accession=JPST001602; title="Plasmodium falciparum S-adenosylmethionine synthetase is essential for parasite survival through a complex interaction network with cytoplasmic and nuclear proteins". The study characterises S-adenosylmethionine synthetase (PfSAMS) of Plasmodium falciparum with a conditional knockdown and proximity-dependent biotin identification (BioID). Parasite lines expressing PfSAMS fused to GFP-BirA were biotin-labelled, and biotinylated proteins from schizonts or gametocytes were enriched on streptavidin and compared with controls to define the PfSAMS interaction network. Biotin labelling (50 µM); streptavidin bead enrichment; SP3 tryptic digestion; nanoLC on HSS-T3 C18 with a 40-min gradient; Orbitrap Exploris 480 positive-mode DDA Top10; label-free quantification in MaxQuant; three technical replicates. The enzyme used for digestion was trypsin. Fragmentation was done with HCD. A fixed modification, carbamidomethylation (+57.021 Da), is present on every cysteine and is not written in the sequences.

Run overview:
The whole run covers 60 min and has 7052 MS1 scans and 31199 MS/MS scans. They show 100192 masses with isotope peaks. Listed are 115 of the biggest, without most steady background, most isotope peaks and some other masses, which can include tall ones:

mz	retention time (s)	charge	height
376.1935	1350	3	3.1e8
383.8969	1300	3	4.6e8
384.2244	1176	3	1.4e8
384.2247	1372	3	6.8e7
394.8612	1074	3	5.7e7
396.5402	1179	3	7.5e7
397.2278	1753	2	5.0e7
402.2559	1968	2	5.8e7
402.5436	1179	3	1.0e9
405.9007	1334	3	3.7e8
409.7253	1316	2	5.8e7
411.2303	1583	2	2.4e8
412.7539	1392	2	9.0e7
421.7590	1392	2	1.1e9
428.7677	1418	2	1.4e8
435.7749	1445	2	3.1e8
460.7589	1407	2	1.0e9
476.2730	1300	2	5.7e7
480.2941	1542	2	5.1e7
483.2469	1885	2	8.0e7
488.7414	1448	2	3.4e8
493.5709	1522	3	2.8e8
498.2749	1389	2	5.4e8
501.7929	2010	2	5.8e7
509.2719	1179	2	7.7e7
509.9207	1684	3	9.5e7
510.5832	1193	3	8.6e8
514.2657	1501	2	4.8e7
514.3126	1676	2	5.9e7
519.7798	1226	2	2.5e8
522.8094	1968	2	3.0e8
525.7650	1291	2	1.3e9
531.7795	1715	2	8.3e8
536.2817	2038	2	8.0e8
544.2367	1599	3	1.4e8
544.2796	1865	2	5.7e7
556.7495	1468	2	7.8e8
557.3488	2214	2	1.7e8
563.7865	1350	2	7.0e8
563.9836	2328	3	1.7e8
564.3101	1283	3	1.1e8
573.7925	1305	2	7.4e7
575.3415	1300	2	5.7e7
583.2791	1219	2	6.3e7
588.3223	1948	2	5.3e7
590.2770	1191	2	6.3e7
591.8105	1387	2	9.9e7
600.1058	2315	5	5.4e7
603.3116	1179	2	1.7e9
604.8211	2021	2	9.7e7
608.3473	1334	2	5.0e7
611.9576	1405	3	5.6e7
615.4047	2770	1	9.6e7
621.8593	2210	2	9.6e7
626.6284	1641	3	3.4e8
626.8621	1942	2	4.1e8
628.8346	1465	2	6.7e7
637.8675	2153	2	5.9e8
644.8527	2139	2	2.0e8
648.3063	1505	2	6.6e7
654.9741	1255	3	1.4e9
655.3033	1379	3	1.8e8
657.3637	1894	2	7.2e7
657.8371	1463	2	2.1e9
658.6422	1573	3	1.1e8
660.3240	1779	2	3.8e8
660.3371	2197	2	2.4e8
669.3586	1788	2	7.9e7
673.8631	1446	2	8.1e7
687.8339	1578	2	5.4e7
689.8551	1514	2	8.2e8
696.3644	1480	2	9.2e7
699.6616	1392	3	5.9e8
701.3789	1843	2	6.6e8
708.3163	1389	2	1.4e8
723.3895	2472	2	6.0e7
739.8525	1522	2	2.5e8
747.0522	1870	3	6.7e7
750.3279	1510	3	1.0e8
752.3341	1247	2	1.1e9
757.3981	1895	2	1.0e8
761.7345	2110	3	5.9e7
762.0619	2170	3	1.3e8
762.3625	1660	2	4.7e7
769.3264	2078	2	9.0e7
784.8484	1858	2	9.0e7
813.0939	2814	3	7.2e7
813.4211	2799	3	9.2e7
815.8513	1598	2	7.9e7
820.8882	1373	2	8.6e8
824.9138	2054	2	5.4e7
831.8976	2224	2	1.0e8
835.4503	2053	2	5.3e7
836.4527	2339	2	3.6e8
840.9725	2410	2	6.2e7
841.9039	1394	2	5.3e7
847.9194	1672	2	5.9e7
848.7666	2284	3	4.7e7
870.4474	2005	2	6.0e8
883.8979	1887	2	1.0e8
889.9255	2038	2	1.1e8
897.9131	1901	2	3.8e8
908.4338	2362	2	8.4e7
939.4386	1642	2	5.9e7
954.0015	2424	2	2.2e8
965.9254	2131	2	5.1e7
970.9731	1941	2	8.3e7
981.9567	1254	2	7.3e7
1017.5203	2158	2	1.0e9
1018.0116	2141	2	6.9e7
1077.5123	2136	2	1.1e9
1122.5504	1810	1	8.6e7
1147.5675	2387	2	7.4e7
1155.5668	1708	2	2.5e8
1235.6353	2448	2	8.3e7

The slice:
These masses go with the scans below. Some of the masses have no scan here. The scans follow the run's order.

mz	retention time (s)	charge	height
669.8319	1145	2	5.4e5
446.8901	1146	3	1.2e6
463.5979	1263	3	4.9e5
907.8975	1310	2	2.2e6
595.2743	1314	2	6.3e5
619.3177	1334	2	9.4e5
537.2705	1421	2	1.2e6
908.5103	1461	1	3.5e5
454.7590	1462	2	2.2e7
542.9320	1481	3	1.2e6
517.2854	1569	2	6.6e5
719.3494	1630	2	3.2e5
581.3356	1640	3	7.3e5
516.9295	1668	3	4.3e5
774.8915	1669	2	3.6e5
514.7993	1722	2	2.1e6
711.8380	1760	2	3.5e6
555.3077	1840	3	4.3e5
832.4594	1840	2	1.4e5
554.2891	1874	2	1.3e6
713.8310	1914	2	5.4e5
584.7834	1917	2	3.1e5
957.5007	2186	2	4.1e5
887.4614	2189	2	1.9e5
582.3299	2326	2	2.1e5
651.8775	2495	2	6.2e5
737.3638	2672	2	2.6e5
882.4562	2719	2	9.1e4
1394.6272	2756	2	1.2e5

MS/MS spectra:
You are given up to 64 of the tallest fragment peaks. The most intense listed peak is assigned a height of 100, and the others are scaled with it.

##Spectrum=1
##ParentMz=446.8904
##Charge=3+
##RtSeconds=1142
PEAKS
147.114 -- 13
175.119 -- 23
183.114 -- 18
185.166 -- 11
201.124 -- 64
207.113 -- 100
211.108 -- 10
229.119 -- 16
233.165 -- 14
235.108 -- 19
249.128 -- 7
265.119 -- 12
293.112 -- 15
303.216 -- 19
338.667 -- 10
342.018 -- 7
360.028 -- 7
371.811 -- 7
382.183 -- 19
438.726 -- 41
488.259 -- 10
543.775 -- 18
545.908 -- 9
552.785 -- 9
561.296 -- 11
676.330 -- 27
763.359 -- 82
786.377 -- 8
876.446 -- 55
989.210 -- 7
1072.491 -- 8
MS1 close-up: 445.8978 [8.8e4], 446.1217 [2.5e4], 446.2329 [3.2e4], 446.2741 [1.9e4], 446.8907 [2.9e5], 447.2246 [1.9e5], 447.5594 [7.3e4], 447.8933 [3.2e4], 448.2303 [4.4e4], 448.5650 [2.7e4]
ID: AYEVLSDEEKR
Confidence in the match: 99%
Interpreted peaks:
mz,ion
175.119,y1
303.216,y2
561.296,y4
676.330,y5
338.667,y5++
763.359,y6
382.183,y6++
876.446,y7
438.726,y7++
488.259,y8++
552.785,y9++
235.108,b2
543.775,y9-H2O++
207.113,a2
183.114,int(LS-H2O)
201.124,int(LS)
211.108,int(EV-H2O)
229.119,int(EV)
265.119,int(YE-CO)
293.112,int(YE)

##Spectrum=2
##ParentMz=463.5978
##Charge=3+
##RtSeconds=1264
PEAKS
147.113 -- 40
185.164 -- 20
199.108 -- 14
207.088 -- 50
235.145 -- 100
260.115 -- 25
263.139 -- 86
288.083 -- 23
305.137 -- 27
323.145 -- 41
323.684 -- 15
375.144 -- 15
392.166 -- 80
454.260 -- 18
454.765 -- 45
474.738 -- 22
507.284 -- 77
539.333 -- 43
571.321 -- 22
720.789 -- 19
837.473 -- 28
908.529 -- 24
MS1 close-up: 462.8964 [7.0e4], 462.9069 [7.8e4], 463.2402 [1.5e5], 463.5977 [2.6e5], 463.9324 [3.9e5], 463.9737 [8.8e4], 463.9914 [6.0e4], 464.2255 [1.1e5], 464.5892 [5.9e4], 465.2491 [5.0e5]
ID: no peptide assigned

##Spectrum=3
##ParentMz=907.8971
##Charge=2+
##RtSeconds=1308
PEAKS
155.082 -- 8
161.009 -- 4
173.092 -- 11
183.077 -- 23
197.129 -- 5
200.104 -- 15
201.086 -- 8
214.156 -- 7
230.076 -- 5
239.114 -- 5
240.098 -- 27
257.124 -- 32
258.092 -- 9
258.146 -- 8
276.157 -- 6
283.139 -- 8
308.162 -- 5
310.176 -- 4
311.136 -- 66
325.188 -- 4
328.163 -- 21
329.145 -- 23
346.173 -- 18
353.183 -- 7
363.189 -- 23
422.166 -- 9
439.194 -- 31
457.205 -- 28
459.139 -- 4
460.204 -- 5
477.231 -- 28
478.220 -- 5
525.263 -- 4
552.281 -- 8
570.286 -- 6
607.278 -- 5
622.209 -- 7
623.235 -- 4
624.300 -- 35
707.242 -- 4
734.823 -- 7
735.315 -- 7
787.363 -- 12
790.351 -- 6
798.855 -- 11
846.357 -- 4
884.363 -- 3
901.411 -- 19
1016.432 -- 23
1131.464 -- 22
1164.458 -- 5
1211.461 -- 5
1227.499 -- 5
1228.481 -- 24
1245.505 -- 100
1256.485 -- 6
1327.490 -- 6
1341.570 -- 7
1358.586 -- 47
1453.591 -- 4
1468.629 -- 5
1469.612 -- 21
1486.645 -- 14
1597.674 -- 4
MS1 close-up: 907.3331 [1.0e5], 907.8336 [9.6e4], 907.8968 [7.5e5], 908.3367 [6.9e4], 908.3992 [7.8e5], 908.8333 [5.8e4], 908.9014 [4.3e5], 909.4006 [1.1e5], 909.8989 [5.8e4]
ID: EAQQINDDNYFNSEK
Confidence in the match: 99%
Interpreted peaks:
mz,ion
276.157,y2
363.189,y3
477.231,y4
624.300,y5
787.363,y6
901.411,y7
1016.432,y8
1131.464,y9
1245.505,y10
1358.586,y11
1486.645,y12
201.086,b2
329.145,b3
457.205,b4
570.286,b5
258.146,y2-H2O
460.204,y4-NH3
607.278,y5-NH3
1227.499,y10-H2O
1228.481,y10-NH3
1341.570,y11-NH3
1468.629,y12-H2O
1469.612,y12-NH3
734.823,y12-H2O++
735.315,y12-NH3++
1597.674,y13-NH3
798.855,y13-H2O++
183.077,b2-H2O
311.136,b3-H2O
439.194,b4-H2O
552.281,b5-H2O
173.092,a2
200.104,int(AQ)
230.076,int(ND)
257.124,int(QQ)
328.163,int(AQQ)

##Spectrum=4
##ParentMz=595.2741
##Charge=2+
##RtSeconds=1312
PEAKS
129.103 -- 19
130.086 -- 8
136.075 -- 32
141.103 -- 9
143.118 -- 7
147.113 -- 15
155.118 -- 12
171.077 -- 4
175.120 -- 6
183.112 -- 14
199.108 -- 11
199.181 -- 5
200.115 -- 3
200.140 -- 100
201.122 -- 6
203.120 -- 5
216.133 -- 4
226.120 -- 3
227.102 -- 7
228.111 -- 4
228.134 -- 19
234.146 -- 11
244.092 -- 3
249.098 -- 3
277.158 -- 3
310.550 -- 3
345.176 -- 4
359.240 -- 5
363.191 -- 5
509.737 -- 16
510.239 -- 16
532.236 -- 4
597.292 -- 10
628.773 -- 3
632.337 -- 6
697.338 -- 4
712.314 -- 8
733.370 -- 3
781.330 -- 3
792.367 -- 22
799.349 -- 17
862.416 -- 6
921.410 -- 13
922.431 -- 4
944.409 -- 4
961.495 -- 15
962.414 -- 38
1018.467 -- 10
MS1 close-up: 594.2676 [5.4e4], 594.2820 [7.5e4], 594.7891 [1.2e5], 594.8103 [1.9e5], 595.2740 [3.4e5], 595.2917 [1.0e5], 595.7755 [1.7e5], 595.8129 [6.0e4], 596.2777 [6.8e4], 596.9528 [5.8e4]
ID: NIYSDSFESK
Confidence in the match: 99%
Interpreted peaks:
mz,ion
147.113,y1
234.146,y2
363.191,y3
597.292,y5
712.314,y6
799.349,y7
962.414,y8
228.134,b2
129.103,y1-H2O
130.086,y1-NH3
216.133,y2-H2O
345.176,y3-H2O
781.330,y7-H2O
944.409,y8-H2O
200.140,a2
277.158,int(IY)
136.075,imm(Y)

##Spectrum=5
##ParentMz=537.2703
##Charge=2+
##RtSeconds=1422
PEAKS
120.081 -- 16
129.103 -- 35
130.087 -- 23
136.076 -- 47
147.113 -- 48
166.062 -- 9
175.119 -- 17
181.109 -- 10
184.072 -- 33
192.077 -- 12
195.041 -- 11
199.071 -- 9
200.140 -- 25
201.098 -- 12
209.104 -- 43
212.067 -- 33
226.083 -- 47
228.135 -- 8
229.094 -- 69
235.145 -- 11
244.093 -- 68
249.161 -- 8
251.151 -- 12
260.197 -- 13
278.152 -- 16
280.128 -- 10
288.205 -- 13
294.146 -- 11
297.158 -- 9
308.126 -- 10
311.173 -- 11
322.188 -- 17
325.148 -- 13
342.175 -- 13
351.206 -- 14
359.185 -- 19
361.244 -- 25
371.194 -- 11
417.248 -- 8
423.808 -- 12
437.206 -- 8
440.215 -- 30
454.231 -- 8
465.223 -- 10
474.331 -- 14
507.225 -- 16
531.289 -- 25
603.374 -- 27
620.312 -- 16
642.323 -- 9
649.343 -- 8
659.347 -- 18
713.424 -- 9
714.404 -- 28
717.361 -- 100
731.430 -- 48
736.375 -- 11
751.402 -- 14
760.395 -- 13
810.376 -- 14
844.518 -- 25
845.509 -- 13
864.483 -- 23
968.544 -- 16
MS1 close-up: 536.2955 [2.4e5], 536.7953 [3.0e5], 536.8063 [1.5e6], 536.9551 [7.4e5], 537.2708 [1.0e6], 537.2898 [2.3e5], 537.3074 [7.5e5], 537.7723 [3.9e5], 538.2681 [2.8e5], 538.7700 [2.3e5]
ID: ENIPLNDMK
Confidence in the match: 99%
Interpreted peaks:
mz,ion
147.113,y1
278.152,y2
507.225,y4
620.312,y5
717.361,y6
359.185,y6++
244.093,b2
454.231,b4
129.103,y1-H2O
130.087,y1-NH3
226.083,b2-H2O
437.206,b4-NH3
440.215,int(PLND)
Probable second peptide in the scan: NNVHIASLTQNEIR (3+, m/z 536.96): y1 175.119, b2 229.094, y2 288.205, y3 417.248, b4 465.223, y4 531.289, b6 649.343, y5 659.347, b7 736.375, y6 760.395

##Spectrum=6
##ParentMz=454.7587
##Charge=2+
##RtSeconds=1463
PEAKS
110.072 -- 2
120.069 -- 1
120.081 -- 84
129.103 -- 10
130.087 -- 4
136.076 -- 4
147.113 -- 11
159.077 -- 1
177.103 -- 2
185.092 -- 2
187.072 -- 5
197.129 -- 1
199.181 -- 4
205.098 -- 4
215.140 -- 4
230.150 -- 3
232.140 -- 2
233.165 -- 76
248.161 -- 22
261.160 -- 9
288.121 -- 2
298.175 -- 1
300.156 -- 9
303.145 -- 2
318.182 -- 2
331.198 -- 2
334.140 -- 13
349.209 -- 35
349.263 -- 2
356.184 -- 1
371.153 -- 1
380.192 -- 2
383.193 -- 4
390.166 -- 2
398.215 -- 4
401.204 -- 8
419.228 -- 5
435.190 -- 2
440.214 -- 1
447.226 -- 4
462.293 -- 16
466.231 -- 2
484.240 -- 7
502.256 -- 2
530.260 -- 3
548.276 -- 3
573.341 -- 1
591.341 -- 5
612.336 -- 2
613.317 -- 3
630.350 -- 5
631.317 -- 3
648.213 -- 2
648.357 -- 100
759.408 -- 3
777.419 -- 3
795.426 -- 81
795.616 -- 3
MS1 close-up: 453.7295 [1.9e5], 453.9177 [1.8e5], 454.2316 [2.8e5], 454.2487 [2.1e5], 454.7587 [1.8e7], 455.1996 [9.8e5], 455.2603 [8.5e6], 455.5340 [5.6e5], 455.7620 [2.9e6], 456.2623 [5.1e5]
ID: IFGEITTK
Confidence in the match: 99%
Interpreted peaks:
mz,ion
147.113,y1
248.161,y2
349.209,y3
462.293,y4
591.341,y5
648.357,y6
795.426,y7
398.215,y7++
261.160,b2
318.182,b3
447.226,b4
129.103,y1-H2O
130.087,y1-NH3
230.150,y2-H2O
331.198,y3-H2O
630.350,y6-H2O
777.419,y7-H2O
233.165,a2
419.228,a4
159.077,int(GE-CO)
177.103,int(FG-CO)
187.072,int(GE)
197.129,int(IT-H2O)
205.098,int(FG)
215.140,int(IT)
300.156,int(GEI)
334.140,int(FGE)
401.204,int(GEIT)
120.081,imm(F)

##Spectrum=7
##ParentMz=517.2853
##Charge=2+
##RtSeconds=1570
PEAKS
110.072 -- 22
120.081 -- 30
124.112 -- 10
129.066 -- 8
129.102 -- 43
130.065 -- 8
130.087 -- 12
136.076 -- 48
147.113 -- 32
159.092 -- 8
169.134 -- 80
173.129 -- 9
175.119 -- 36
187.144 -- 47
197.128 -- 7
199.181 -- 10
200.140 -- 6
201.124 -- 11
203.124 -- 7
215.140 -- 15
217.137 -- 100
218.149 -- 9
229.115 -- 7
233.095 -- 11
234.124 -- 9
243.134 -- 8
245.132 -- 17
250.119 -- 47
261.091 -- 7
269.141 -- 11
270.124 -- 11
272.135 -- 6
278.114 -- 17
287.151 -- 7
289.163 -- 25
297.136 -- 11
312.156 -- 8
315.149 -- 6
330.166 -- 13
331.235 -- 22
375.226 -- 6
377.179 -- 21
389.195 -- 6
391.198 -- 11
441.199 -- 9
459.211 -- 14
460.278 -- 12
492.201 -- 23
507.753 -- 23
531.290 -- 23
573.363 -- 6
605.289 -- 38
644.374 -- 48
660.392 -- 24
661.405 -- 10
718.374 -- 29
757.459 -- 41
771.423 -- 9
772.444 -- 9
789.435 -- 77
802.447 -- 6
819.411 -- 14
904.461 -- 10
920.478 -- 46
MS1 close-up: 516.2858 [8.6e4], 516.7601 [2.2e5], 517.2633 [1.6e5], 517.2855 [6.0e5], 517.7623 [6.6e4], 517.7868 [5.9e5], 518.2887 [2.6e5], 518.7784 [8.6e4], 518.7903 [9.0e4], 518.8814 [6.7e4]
ID: IMESIEIAK
Confidence in the match: 99%
Interpreted peaks:
mz,ion
147.113,y1
218.149,y2
331.235,y3
460.278,y4
573.363,y5
660.392,y6
789.435,y7
920.478,y8
245.132,b2
129.102,y1-H2O
130.087,y1-NH3
200.140,y2-H2O
201.124,y2-NH3
771.423,y7-H2O
217.137,a2
312.156,int(ESI-H2O)
330.166,int(ESI)
459.211,int(ESIE)

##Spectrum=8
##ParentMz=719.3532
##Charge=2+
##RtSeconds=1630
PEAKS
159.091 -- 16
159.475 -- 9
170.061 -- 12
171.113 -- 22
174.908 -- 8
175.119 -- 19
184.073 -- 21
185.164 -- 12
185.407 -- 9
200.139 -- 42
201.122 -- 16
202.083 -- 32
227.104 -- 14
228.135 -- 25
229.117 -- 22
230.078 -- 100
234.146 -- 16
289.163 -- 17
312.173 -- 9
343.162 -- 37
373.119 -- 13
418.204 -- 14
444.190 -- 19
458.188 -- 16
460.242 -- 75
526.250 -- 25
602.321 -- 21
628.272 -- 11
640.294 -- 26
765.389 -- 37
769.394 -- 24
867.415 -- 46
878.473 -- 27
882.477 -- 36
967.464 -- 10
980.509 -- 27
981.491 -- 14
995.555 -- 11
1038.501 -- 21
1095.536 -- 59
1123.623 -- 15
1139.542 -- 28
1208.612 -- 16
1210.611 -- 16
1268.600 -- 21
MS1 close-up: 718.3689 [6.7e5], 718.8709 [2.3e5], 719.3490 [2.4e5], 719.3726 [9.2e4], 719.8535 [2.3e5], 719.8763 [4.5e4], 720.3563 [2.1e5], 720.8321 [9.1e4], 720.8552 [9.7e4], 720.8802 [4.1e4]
ID: NDIDININSYEK
Confidence in the match: 90%
Interpreted peaks:
mz,ion
526.250,y4
640.294,y5
867.415,y7
980.509,y8
1095.536,y9
1208.612,y10
230.078,b2
343.162,b3
458.188,b4
202.083,a2

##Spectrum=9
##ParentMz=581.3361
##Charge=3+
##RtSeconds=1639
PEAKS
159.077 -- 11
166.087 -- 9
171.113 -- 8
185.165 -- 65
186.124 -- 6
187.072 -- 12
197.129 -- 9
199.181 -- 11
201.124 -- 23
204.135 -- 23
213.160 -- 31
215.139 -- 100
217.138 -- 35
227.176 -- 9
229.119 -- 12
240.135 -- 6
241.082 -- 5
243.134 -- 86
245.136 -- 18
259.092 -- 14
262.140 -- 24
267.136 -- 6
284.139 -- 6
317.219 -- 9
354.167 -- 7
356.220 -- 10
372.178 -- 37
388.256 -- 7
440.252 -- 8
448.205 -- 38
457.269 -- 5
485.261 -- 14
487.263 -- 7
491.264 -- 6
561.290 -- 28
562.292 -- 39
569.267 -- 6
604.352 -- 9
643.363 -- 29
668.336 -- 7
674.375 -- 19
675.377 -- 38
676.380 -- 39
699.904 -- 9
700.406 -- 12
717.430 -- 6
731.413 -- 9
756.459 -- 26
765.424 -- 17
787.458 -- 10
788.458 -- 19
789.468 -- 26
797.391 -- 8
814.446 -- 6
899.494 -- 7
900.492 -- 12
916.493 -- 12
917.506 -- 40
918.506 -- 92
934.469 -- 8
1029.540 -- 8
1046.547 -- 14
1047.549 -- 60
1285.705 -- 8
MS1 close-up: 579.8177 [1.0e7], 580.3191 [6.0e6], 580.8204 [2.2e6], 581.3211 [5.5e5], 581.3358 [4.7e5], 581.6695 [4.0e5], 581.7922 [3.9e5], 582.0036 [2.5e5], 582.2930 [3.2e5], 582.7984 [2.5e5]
ID: VIMITGDQKPTAVAIGK
Confidence in the match: 90%
Interpreted peaks:
mz,ion
204.135,y2
317.219,y3
388.256,y4
756.459,y8
1285.705,y13
643.363,y13++
699.904,y14++
765.424,y15++
213.160,b2
186.124,y2-H2O
485.261,b9-NH3++
185.165,a2
700.406,y14++ M+1
Probable second peptide in the scan: IEEIIIGEDK (2+, m/z 579.82): b2 243.134, y2 262.140, b3 372.178, y4 448.205, y5 561.290, y6 674.375, y7 787.458

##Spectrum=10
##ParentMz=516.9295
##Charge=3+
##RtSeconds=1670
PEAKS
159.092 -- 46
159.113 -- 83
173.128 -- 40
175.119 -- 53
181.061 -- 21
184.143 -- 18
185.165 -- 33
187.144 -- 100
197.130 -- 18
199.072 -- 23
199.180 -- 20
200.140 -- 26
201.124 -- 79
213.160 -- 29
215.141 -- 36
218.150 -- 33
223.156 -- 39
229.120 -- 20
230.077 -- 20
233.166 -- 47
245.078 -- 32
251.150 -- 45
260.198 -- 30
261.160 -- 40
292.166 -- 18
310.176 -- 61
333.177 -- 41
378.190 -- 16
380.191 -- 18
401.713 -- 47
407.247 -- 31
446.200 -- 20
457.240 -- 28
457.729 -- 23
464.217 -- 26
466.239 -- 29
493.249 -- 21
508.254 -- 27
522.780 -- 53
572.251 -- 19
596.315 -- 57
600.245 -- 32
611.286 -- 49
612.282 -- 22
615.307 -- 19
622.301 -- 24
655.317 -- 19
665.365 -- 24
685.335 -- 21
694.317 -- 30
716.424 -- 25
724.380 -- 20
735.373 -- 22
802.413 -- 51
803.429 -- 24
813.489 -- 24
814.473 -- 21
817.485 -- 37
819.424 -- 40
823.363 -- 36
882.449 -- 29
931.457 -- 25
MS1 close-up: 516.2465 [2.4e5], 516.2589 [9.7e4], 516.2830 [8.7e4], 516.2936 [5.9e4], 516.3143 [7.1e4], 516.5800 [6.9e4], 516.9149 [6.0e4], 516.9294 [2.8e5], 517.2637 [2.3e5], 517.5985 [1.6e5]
ID: EDLFLEHQNIYK
Confidence in the match: 99%
Interpreted peaks:
mz,ion
310.176,y2
665.365,y5
802.413,y6
401.713,y6++
931.457,y7
466.239,y7++
522.780,y8++
596.315,y9++
245.078,b2
292.166,y2-H2O
457.729,y7-NH3++
508.254,int(LEHQ)

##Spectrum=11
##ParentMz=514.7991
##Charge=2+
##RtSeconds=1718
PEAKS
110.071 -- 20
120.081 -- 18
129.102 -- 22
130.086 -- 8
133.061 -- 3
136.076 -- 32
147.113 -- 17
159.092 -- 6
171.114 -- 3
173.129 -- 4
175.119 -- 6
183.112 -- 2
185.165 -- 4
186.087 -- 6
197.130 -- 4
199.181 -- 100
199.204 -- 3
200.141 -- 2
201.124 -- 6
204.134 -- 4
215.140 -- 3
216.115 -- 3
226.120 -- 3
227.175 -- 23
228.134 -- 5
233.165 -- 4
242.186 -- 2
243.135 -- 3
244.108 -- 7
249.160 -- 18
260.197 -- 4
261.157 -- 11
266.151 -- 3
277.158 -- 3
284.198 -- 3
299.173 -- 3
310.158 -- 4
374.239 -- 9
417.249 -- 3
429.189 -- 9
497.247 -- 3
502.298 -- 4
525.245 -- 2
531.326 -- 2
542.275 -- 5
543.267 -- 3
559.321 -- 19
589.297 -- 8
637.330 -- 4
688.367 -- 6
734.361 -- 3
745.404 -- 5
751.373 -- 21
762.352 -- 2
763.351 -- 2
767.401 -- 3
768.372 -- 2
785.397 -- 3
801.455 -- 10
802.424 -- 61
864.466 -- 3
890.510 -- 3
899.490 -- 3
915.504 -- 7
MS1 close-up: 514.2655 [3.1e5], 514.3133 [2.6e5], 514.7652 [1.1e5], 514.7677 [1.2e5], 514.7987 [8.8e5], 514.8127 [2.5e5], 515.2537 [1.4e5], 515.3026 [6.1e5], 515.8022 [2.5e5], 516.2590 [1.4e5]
ID: LIGWGQINK
Confidence in the match: 99%
Interpreted peaks:
mz,ion
147.113,y1
261.157,y2
374.239,y3
502.298,y4
559.321,y5
745.404,y6
802.424,y7
915.504,y8
227.175,b2
284.198,b3
129.102,y1-H2O
130.086,y1-NH3
243.135,y4-NH3++
785.397,y7-NH3
864.466,b8-H2O
199.181,a2
171.114,int(IG)
186.087,int(GQ)
200.141,int(IN-CO)
216.115,int(GW-CO)
228.134,int(IN)
244.108,int(GW)
299.173,int(GQI)
429.189,int(GWGQ)
159.092,imm(W)

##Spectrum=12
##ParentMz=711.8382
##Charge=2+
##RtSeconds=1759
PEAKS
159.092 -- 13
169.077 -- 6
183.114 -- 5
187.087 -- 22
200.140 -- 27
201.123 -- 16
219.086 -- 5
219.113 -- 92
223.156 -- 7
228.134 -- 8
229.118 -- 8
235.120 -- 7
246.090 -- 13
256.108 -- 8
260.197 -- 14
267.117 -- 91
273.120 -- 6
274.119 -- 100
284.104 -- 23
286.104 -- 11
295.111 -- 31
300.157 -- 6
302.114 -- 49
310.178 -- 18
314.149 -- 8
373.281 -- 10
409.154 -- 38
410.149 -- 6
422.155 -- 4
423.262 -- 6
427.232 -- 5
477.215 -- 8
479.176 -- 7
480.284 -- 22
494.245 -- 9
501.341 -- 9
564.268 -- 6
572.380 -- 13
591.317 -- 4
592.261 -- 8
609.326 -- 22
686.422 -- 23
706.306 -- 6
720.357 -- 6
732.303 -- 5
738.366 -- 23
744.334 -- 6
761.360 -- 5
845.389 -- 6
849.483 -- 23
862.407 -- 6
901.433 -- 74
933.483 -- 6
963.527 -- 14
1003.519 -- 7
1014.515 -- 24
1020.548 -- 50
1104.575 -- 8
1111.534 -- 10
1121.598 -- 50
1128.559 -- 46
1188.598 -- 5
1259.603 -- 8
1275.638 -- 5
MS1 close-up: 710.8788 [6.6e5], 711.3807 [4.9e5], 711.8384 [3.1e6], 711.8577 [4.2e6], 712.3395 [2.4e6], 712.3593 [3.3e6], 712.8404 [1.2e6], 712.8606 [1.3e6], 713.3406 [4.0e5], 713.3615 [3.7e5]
ID: YMNIYEEGLYK
Confidence in the match: 99%
Interpreted peaks:
mz,ion
310.178,y2
423.262,y3
480.284,y4
609.326,y5
738.366,y6
901.433,y7
1014.515,y8
1128.559,y9
1259.603,y10
295.111,b2
409.154,b3
591.317,y5-H2O
720.357,y6-H2O
1111.534,y9-NH3
267.117,a2
300.157,int(EGL)
422.155,int(YEE)
479.176,int(YEEG)

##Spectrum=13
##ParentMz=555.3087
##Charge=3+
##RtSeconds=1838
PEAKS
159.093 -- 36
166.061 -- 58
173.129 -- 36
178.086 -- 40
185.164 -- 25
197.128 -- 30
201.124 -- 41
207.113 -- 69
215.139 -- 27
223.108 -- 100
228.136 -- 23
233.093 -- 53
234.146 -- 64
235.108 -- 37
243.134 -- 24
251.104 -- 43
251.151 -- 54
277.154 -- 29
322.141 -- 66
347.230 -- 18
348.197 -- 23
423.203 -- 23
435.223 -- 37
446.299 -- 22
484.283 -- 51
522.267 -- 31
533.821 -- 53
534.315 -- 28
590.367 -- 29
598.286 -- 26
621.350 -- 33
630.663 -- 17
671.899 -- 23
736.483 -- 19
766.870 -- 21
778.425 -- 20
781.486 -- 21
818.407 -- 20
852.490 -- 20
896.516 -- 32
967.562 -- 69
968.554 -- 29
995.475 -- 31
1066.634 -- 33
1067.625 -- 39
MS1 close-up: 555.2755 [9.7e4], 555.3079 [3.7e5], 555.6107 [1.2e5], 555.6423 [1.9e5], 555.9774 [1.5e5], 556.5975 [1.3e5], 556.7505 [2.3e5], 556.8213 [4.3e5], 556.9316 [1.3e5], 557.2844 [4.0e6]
ID: YSAYLVADHVVVISK
Confidence in the match: 99%
Interpreted peaks:
mz,ion
234.146,y2
347.230,y3
446.299,y4
781.486,y7
896.516,y8
967.562,y9
484.283,y9++
1066.634,y10
533.821,y10++
590.367,y11++
671.899,y12++
251.104,b2
322.141,b3
598.286,b5
215.139,y4-NH3++
233.093,b2-H2O
223.108,a2
173.129,int(IS-CO)
201.124,int(IS)
207.113,int(AY-CO)
235.108,int(AY)
277.154,int(YL)
423.203,int(VADH)
435.223,int(SAYL)

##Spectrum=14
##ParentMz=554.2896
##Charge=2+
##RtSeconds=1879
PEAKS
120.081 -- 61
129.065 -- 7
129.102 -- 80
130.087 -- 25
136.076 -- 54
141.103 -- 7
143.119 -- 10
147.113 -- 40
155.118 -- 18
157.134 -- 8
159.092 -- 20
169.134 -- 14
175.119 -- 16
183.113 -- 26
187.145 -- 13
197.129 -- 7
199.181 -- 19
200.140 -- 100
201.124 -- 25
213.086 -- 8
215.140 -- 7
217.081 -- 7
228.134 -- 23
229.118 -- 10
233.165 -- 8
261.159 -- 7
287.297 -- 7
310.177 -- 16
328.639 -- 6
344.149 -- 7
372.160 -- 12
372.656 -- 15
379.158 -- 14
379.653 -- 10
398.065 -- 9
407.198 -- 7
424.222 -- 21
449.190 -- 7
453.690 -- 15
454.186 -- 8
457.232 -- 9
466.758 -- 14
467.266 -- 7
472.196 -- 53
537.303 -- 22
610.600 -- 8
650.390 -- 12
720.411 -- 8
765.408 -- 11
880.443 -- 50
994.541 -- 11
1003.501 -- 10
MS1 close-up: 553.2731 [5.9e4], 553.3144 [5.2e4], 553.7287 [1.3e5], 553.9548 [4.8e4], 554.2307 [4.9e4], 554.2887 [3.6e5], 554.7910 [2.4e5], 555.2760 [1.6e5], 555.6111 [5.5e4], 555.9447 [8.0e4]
ID: NLDDILNYK
Confidence in the match: 99%
Interpreted peaks:
mz,ion
147.113,y1
310.177,y2
424.222,y3
537.303,y4
650.390,y5
765.408,y6
880.443,y7
228.134,b2
129.102,y1-H2O
130.087,y1-NH3
407.198,y3-NH3
200.140,a2
457.232,int(LDDI)
136.076,imm(Y)

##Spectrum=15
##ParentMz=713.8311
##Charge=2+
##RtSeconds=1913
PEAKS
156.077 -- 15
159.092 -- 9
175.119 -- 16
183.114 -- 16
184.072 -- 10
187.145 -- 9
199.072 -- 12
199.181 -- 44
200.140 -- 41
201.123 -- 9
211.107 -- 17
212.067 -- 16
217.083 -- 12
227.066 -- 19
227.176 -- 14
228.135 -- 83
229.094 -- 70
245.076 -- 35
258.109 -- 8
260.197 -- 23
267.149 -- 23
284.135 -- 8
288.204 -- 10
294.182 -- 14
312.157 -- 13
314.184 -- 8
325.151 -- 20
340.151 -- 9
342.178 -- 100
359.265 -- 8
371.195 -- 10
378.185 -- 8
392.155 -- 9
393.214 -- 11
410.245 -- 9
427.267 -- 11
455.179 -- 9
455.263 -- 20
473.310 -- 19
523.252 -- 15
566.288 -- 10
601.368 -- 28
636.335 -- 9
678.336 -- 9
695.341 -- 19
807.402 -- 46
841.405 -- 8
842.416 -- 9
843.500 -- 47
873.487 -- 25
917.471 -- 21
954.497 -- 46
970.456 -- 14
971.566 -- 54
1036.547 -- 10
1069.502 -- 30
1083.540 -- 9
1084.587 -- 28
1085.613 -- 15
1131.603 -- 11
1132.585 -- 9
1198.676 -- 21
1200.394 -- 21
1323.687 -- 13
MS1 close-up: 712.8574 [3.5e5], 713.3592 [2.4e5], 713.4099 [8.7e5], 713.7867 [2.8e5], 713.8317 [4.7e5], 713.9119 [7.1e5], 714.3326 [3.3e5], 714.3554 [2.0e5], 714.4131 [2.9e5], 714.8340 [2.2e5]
ID: EDIDFGNINDFK
Confidence in the match: 90%
Interpreted peaks:
mz,ion
294.182,y2
523.252,y4
636.335,y5
807.402,y7
1069.502,y9
245.076,b2
227.066,b2-H2O
340.151,b3-H2O
455.179,b4-H2O
217.083,a2
Probable second peptide in the scan: INNLQEIQNVIK (2+, m/z 713.41): b2 228.135, y2 260.197, b3 342.178, y3 359.265, b4 455.263, y4 473.310, y5 601.368, y7 843.500, y10 1198.676

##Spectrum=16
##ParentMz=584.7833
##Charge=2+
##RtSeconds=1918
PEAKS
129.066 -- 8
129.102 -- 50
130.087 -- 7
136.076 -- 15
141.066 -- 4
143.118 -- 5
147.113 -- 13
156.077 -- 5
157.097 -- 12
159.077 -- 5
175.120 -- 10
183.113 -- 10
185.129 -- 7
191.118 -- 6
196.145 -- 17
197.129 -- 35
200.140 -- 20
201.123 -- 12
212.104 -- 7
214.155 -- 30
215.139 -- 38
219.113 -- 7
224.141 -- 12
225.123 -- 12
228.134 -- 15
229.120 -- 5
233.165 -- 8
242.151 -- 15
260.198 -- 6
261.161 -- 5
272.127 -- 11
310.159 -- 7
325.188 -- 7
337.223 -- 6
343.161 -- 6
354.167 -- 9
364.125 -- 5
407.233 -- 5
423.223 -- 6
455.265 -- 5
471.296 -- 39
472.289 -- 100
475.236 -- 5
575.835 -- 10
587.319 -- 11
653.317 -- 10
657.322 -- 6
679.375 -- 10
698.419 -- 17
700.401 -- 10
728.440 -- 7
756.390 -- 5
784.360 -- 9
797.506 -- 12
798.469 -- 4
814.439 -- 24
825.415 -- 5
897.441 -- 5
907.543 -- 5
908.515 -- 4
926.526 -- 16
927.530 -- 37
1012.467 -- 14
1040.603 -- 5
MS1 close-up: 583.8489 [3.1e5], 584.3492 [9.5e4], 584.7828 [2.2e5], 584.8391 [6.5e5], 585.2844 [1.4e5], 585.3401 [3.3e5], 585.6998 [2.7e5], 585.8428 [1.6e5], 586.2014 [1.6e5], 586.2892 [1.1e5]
ID: GVDLMTEFEK
Confidence in the match: 99%
Interpreted peaks:
mz,ion
147.113,y1
423.223,y3
653.317,y5
784.360,y6
897.441,y7
1012.467,y8
157.097,b2
272.127,b3
130.087,y1-NH3
129.102,a2

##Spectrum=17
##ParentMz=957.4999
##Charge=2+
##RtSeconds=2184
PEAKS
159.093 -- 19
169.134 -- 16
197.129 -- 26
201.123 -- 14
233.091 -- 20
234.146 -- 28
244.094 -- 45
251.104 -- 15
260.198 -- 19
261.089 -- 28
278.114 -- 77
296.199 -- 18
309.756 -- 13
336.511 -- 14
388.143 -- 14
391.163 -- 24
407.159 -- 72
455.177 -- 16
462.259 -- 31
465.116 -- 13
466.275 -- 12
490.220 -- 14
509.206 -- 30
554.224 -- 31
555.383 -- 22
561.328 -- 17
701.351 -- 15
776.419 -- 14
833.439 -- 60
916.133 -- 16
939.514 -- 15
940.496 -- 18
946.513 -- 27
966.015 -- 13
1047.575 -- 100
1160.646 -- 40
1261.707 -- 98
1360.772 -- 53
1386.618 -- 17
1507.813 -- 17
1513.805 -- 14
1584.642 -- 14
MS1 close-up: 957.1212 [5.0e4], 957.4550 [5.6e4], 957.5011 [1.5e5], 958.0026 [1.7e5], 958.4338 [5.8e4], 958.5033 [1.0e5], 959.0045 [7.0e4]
ID: YNEFVTITLGSQVDISK
Confidence in the match: 99%
Interpreted peaks:
mz,ion
234.146,y2
462.259,y4
561.328,y5
776.419,y7
833.439,y8
946.513,y9
1047.575,y10
1160.646,y11
1261.707,y12
1360.772,y13
1507.813,y14
278.114,b2
407.159,b3
554.224,b4
261.089,b2-NH3
201.123,int(VT)
244.094,int(NE)
391.163,int(NEF)

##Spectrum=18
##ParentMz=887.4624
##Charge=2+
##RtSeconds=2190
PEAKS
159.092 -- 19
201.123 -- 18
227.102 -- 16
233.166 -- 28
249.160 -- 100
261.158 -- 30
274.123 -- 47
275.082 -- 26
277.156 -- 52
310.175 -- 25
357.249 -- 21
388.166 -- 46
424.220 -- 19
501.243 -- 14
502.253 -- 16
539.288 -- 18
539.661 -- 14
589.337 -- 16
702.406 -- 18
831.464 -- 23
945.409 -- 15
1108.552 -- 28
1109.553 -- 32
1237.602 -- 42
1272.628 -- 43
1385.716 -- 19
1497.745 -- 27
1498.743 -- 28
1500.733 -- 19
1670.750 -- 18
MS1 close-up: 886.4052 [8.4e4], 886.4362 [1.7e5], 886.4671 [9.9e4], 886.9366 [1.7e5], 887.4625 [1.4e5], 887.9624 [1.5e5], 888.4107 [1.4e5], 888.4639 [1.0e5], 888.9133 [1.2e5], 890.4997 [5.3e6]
ID: YIFLENYELTNINK
Confidence in the match: 99%
Interpreted peaks:
mz,ion
261.158,y2
589.337,y5
702.406,y6
831.464,y7
1108.552,y9
1237.602,y10
1497.745,y12
277.156,b2
424.220,b3
249.160,a2
1109.553,y9 M+1
1498.743,y12 M+1

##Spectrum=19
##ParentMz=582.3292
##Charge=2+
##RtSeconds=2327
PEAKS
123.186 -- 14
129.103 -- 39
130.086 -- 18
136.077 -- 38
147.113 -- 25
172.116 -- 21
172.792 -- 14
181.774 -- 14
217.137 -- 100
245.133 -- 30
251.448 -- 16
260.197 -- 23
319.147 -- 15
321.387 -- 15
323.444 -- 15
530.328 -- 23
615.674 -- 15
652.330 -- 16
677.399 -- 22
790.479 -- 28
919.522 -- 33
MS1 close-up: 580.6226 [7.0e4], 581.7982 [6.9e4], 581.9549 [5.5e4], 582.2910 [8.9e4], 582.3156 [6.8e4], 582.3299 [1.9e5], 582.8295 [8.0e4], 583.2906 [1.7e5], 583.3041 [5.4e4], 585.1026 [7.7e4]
ID: MLEIFGNVIK
Confidence in the match: 99%
Interpreted peaks:
mz,ion
147.113,y1
260.197,y2
530.328,y5
677.399,y6
790.479,y7
919.522,y8
245.133,b2
129.103,y1-H2O
130.086,y1-NH3
217.137,a2

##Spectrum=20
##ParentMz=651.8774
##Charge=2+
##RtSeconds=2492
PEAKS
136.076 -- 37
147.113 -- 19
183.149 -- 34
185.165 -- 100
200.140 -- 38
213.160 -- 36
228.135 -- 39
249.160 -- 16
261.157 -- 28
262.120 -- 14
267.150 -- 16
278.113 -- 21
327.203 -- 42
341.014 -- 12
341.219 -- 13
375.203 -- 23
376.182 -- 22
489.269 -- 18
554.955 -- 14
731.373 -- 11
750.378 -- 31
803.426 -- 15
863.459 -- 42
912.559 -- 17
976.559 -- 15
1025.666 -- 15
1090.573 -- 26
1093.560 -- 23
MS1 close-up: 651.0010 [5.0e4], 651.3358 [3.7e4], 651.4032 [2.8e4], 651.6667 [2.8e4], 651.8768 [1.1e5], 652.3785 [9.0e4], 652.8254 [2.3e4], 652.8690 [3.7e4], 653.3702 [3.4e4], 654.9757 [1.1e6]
ID: VINIINFLDNK
Confidence in the match: 99%
Interpreted peaks:
mz,ion
147.113,y1
261.157,y2
376.182,y3
489.269,y4
750.378,y6
863.459,y7
976.559,y8
1090.573,y9
213.160,b2
327.203,b3
185.165,a2
200.140,int(IN-CO)
228.135,int(IN)
262.120,int(NF)
341.219,int(INI)
375.203,int(INF)

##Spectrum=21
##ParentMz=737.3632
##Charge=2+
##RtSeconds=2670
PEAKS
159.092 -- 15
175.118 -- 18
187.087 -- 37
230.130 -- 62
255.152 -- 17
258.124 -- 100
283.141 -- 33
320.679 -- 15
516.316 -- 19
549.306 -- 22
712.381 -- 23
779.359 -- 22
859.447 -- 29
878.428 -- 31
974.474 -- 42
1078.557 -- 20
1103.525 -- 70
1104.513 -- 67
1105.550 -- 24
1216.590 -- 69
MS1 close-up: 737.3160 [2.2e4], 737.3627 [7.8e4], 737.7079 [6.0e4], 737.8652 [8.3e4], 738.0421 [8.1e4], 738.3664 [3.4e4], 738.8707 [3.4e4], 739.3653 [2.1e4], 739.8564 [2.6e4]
ID: AWLEDFYNFIR
Confidence in the match: 99%
Interpreted peaks:
mz,ion
175.118,y1
549.306,y4
712.381,y5
859.447,y6
974.474,y7
1103.525,y8
1216.590,y9
258.124,b2
230.130,a2
159.092,imm(W)

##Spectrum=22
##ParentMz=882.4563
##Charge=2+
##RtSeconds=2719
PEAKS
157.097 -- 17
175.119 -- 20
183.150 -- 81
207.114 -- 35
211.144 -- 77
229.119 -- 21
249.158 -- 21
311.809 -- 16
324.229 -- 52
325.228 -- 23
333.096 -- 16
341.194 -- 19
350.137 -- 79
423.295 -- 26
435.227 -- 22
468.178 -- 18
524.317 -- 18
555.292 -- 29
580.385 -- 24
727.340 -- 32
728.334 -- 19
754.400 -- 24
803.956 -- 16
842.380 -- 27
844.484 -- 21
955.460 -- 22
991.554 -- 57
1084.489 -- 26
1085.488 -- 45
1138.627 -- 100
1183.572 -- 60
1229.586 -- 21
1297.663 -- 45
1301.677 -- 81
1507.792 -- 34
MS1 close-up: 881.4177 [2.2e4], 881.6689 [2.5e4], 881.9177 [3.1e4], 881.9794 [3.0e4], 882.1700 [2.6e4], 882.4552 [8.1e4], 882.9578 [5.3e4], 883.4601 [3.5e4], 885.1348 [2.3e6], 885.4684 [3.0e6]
ID: YADLYFFNDITLIR
Confidence in the match: 90%
Interpreted peaks:
mz,ion
175.119,y1
844.484,y7
991.554,y8
1138.627,y9
1301.677,y10
350.137,b3
207.114,a2

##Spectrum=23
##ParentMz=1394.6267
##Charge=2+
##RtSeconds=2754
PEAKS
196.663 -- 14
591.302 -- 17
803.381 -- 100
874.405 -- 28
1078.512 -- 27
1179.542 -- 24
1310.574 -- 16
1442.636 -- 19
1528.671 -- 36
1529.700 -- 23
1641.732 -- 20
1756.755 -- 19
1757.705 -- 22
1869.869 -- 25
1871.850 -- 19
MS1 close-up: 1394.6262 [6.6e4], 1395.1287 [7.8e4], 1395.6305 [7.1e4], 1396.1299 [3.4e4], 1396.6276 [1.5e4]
ID: GDQDATMSILDISMMTGFAPDTDDLK
Confidence in the match: 90%
Interpreted peaks:
mz,ion
591.302,y5
803.381,y7
874.405,y8
1078.512,y10
1179.542,y11
1310.574,y12
1528.671,y14
1641.732,y15
1756.755,y16
1869.869,y17

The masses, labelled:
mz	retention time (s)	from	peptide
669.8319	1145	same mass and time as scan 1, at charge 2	AYEVLSDEEKR
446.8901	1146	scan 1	AYEVLSDEEKR
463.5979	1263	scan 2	unlabelled
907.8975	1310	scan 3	EAQQINDDNYFNSEK
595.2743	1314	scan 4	NIYSDSFESK
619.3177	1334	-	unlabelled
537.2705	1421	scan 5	ENIPLNDMK
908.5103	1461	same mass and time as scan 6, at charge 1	IFGEITTK
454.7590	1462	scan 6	IFGEITTK
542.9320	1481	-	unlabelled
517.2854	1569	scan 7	IMESIEIAK
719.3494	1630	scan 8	NDIDININSYEK
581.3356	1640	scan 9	VIMITGDQKPTAVAIGK
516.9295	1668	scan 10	EDLFLEHQNIYK
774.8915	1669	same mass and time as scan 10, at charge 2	EDLFLEHQNIYK
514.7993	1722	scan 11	LIGWGQINK
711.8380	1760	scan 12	YMNIYEEGLYK
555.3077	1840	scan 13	YSAYLVADHVVVISK
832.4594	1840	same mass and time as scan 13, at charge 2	YSAYLVADHVVVISK
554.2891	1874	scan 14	NLDDILNYK
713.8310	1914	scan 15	EDIDFGNINDFK
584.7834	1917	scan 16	GVDLMTEFEK
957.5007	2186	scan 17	YNEFVTITLGSQVDISK
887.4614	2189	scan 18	YIFLENYELTNINK
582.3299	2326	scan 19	MLEIFGNVIK
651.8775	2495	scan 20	VINIINFLDNK
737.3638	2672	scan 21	AWLEDFYNFIR
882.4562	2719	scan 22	YADLYFFNDITLIR
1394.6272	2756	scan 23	GDQDATMSILDISMMTGFAPDTDDLK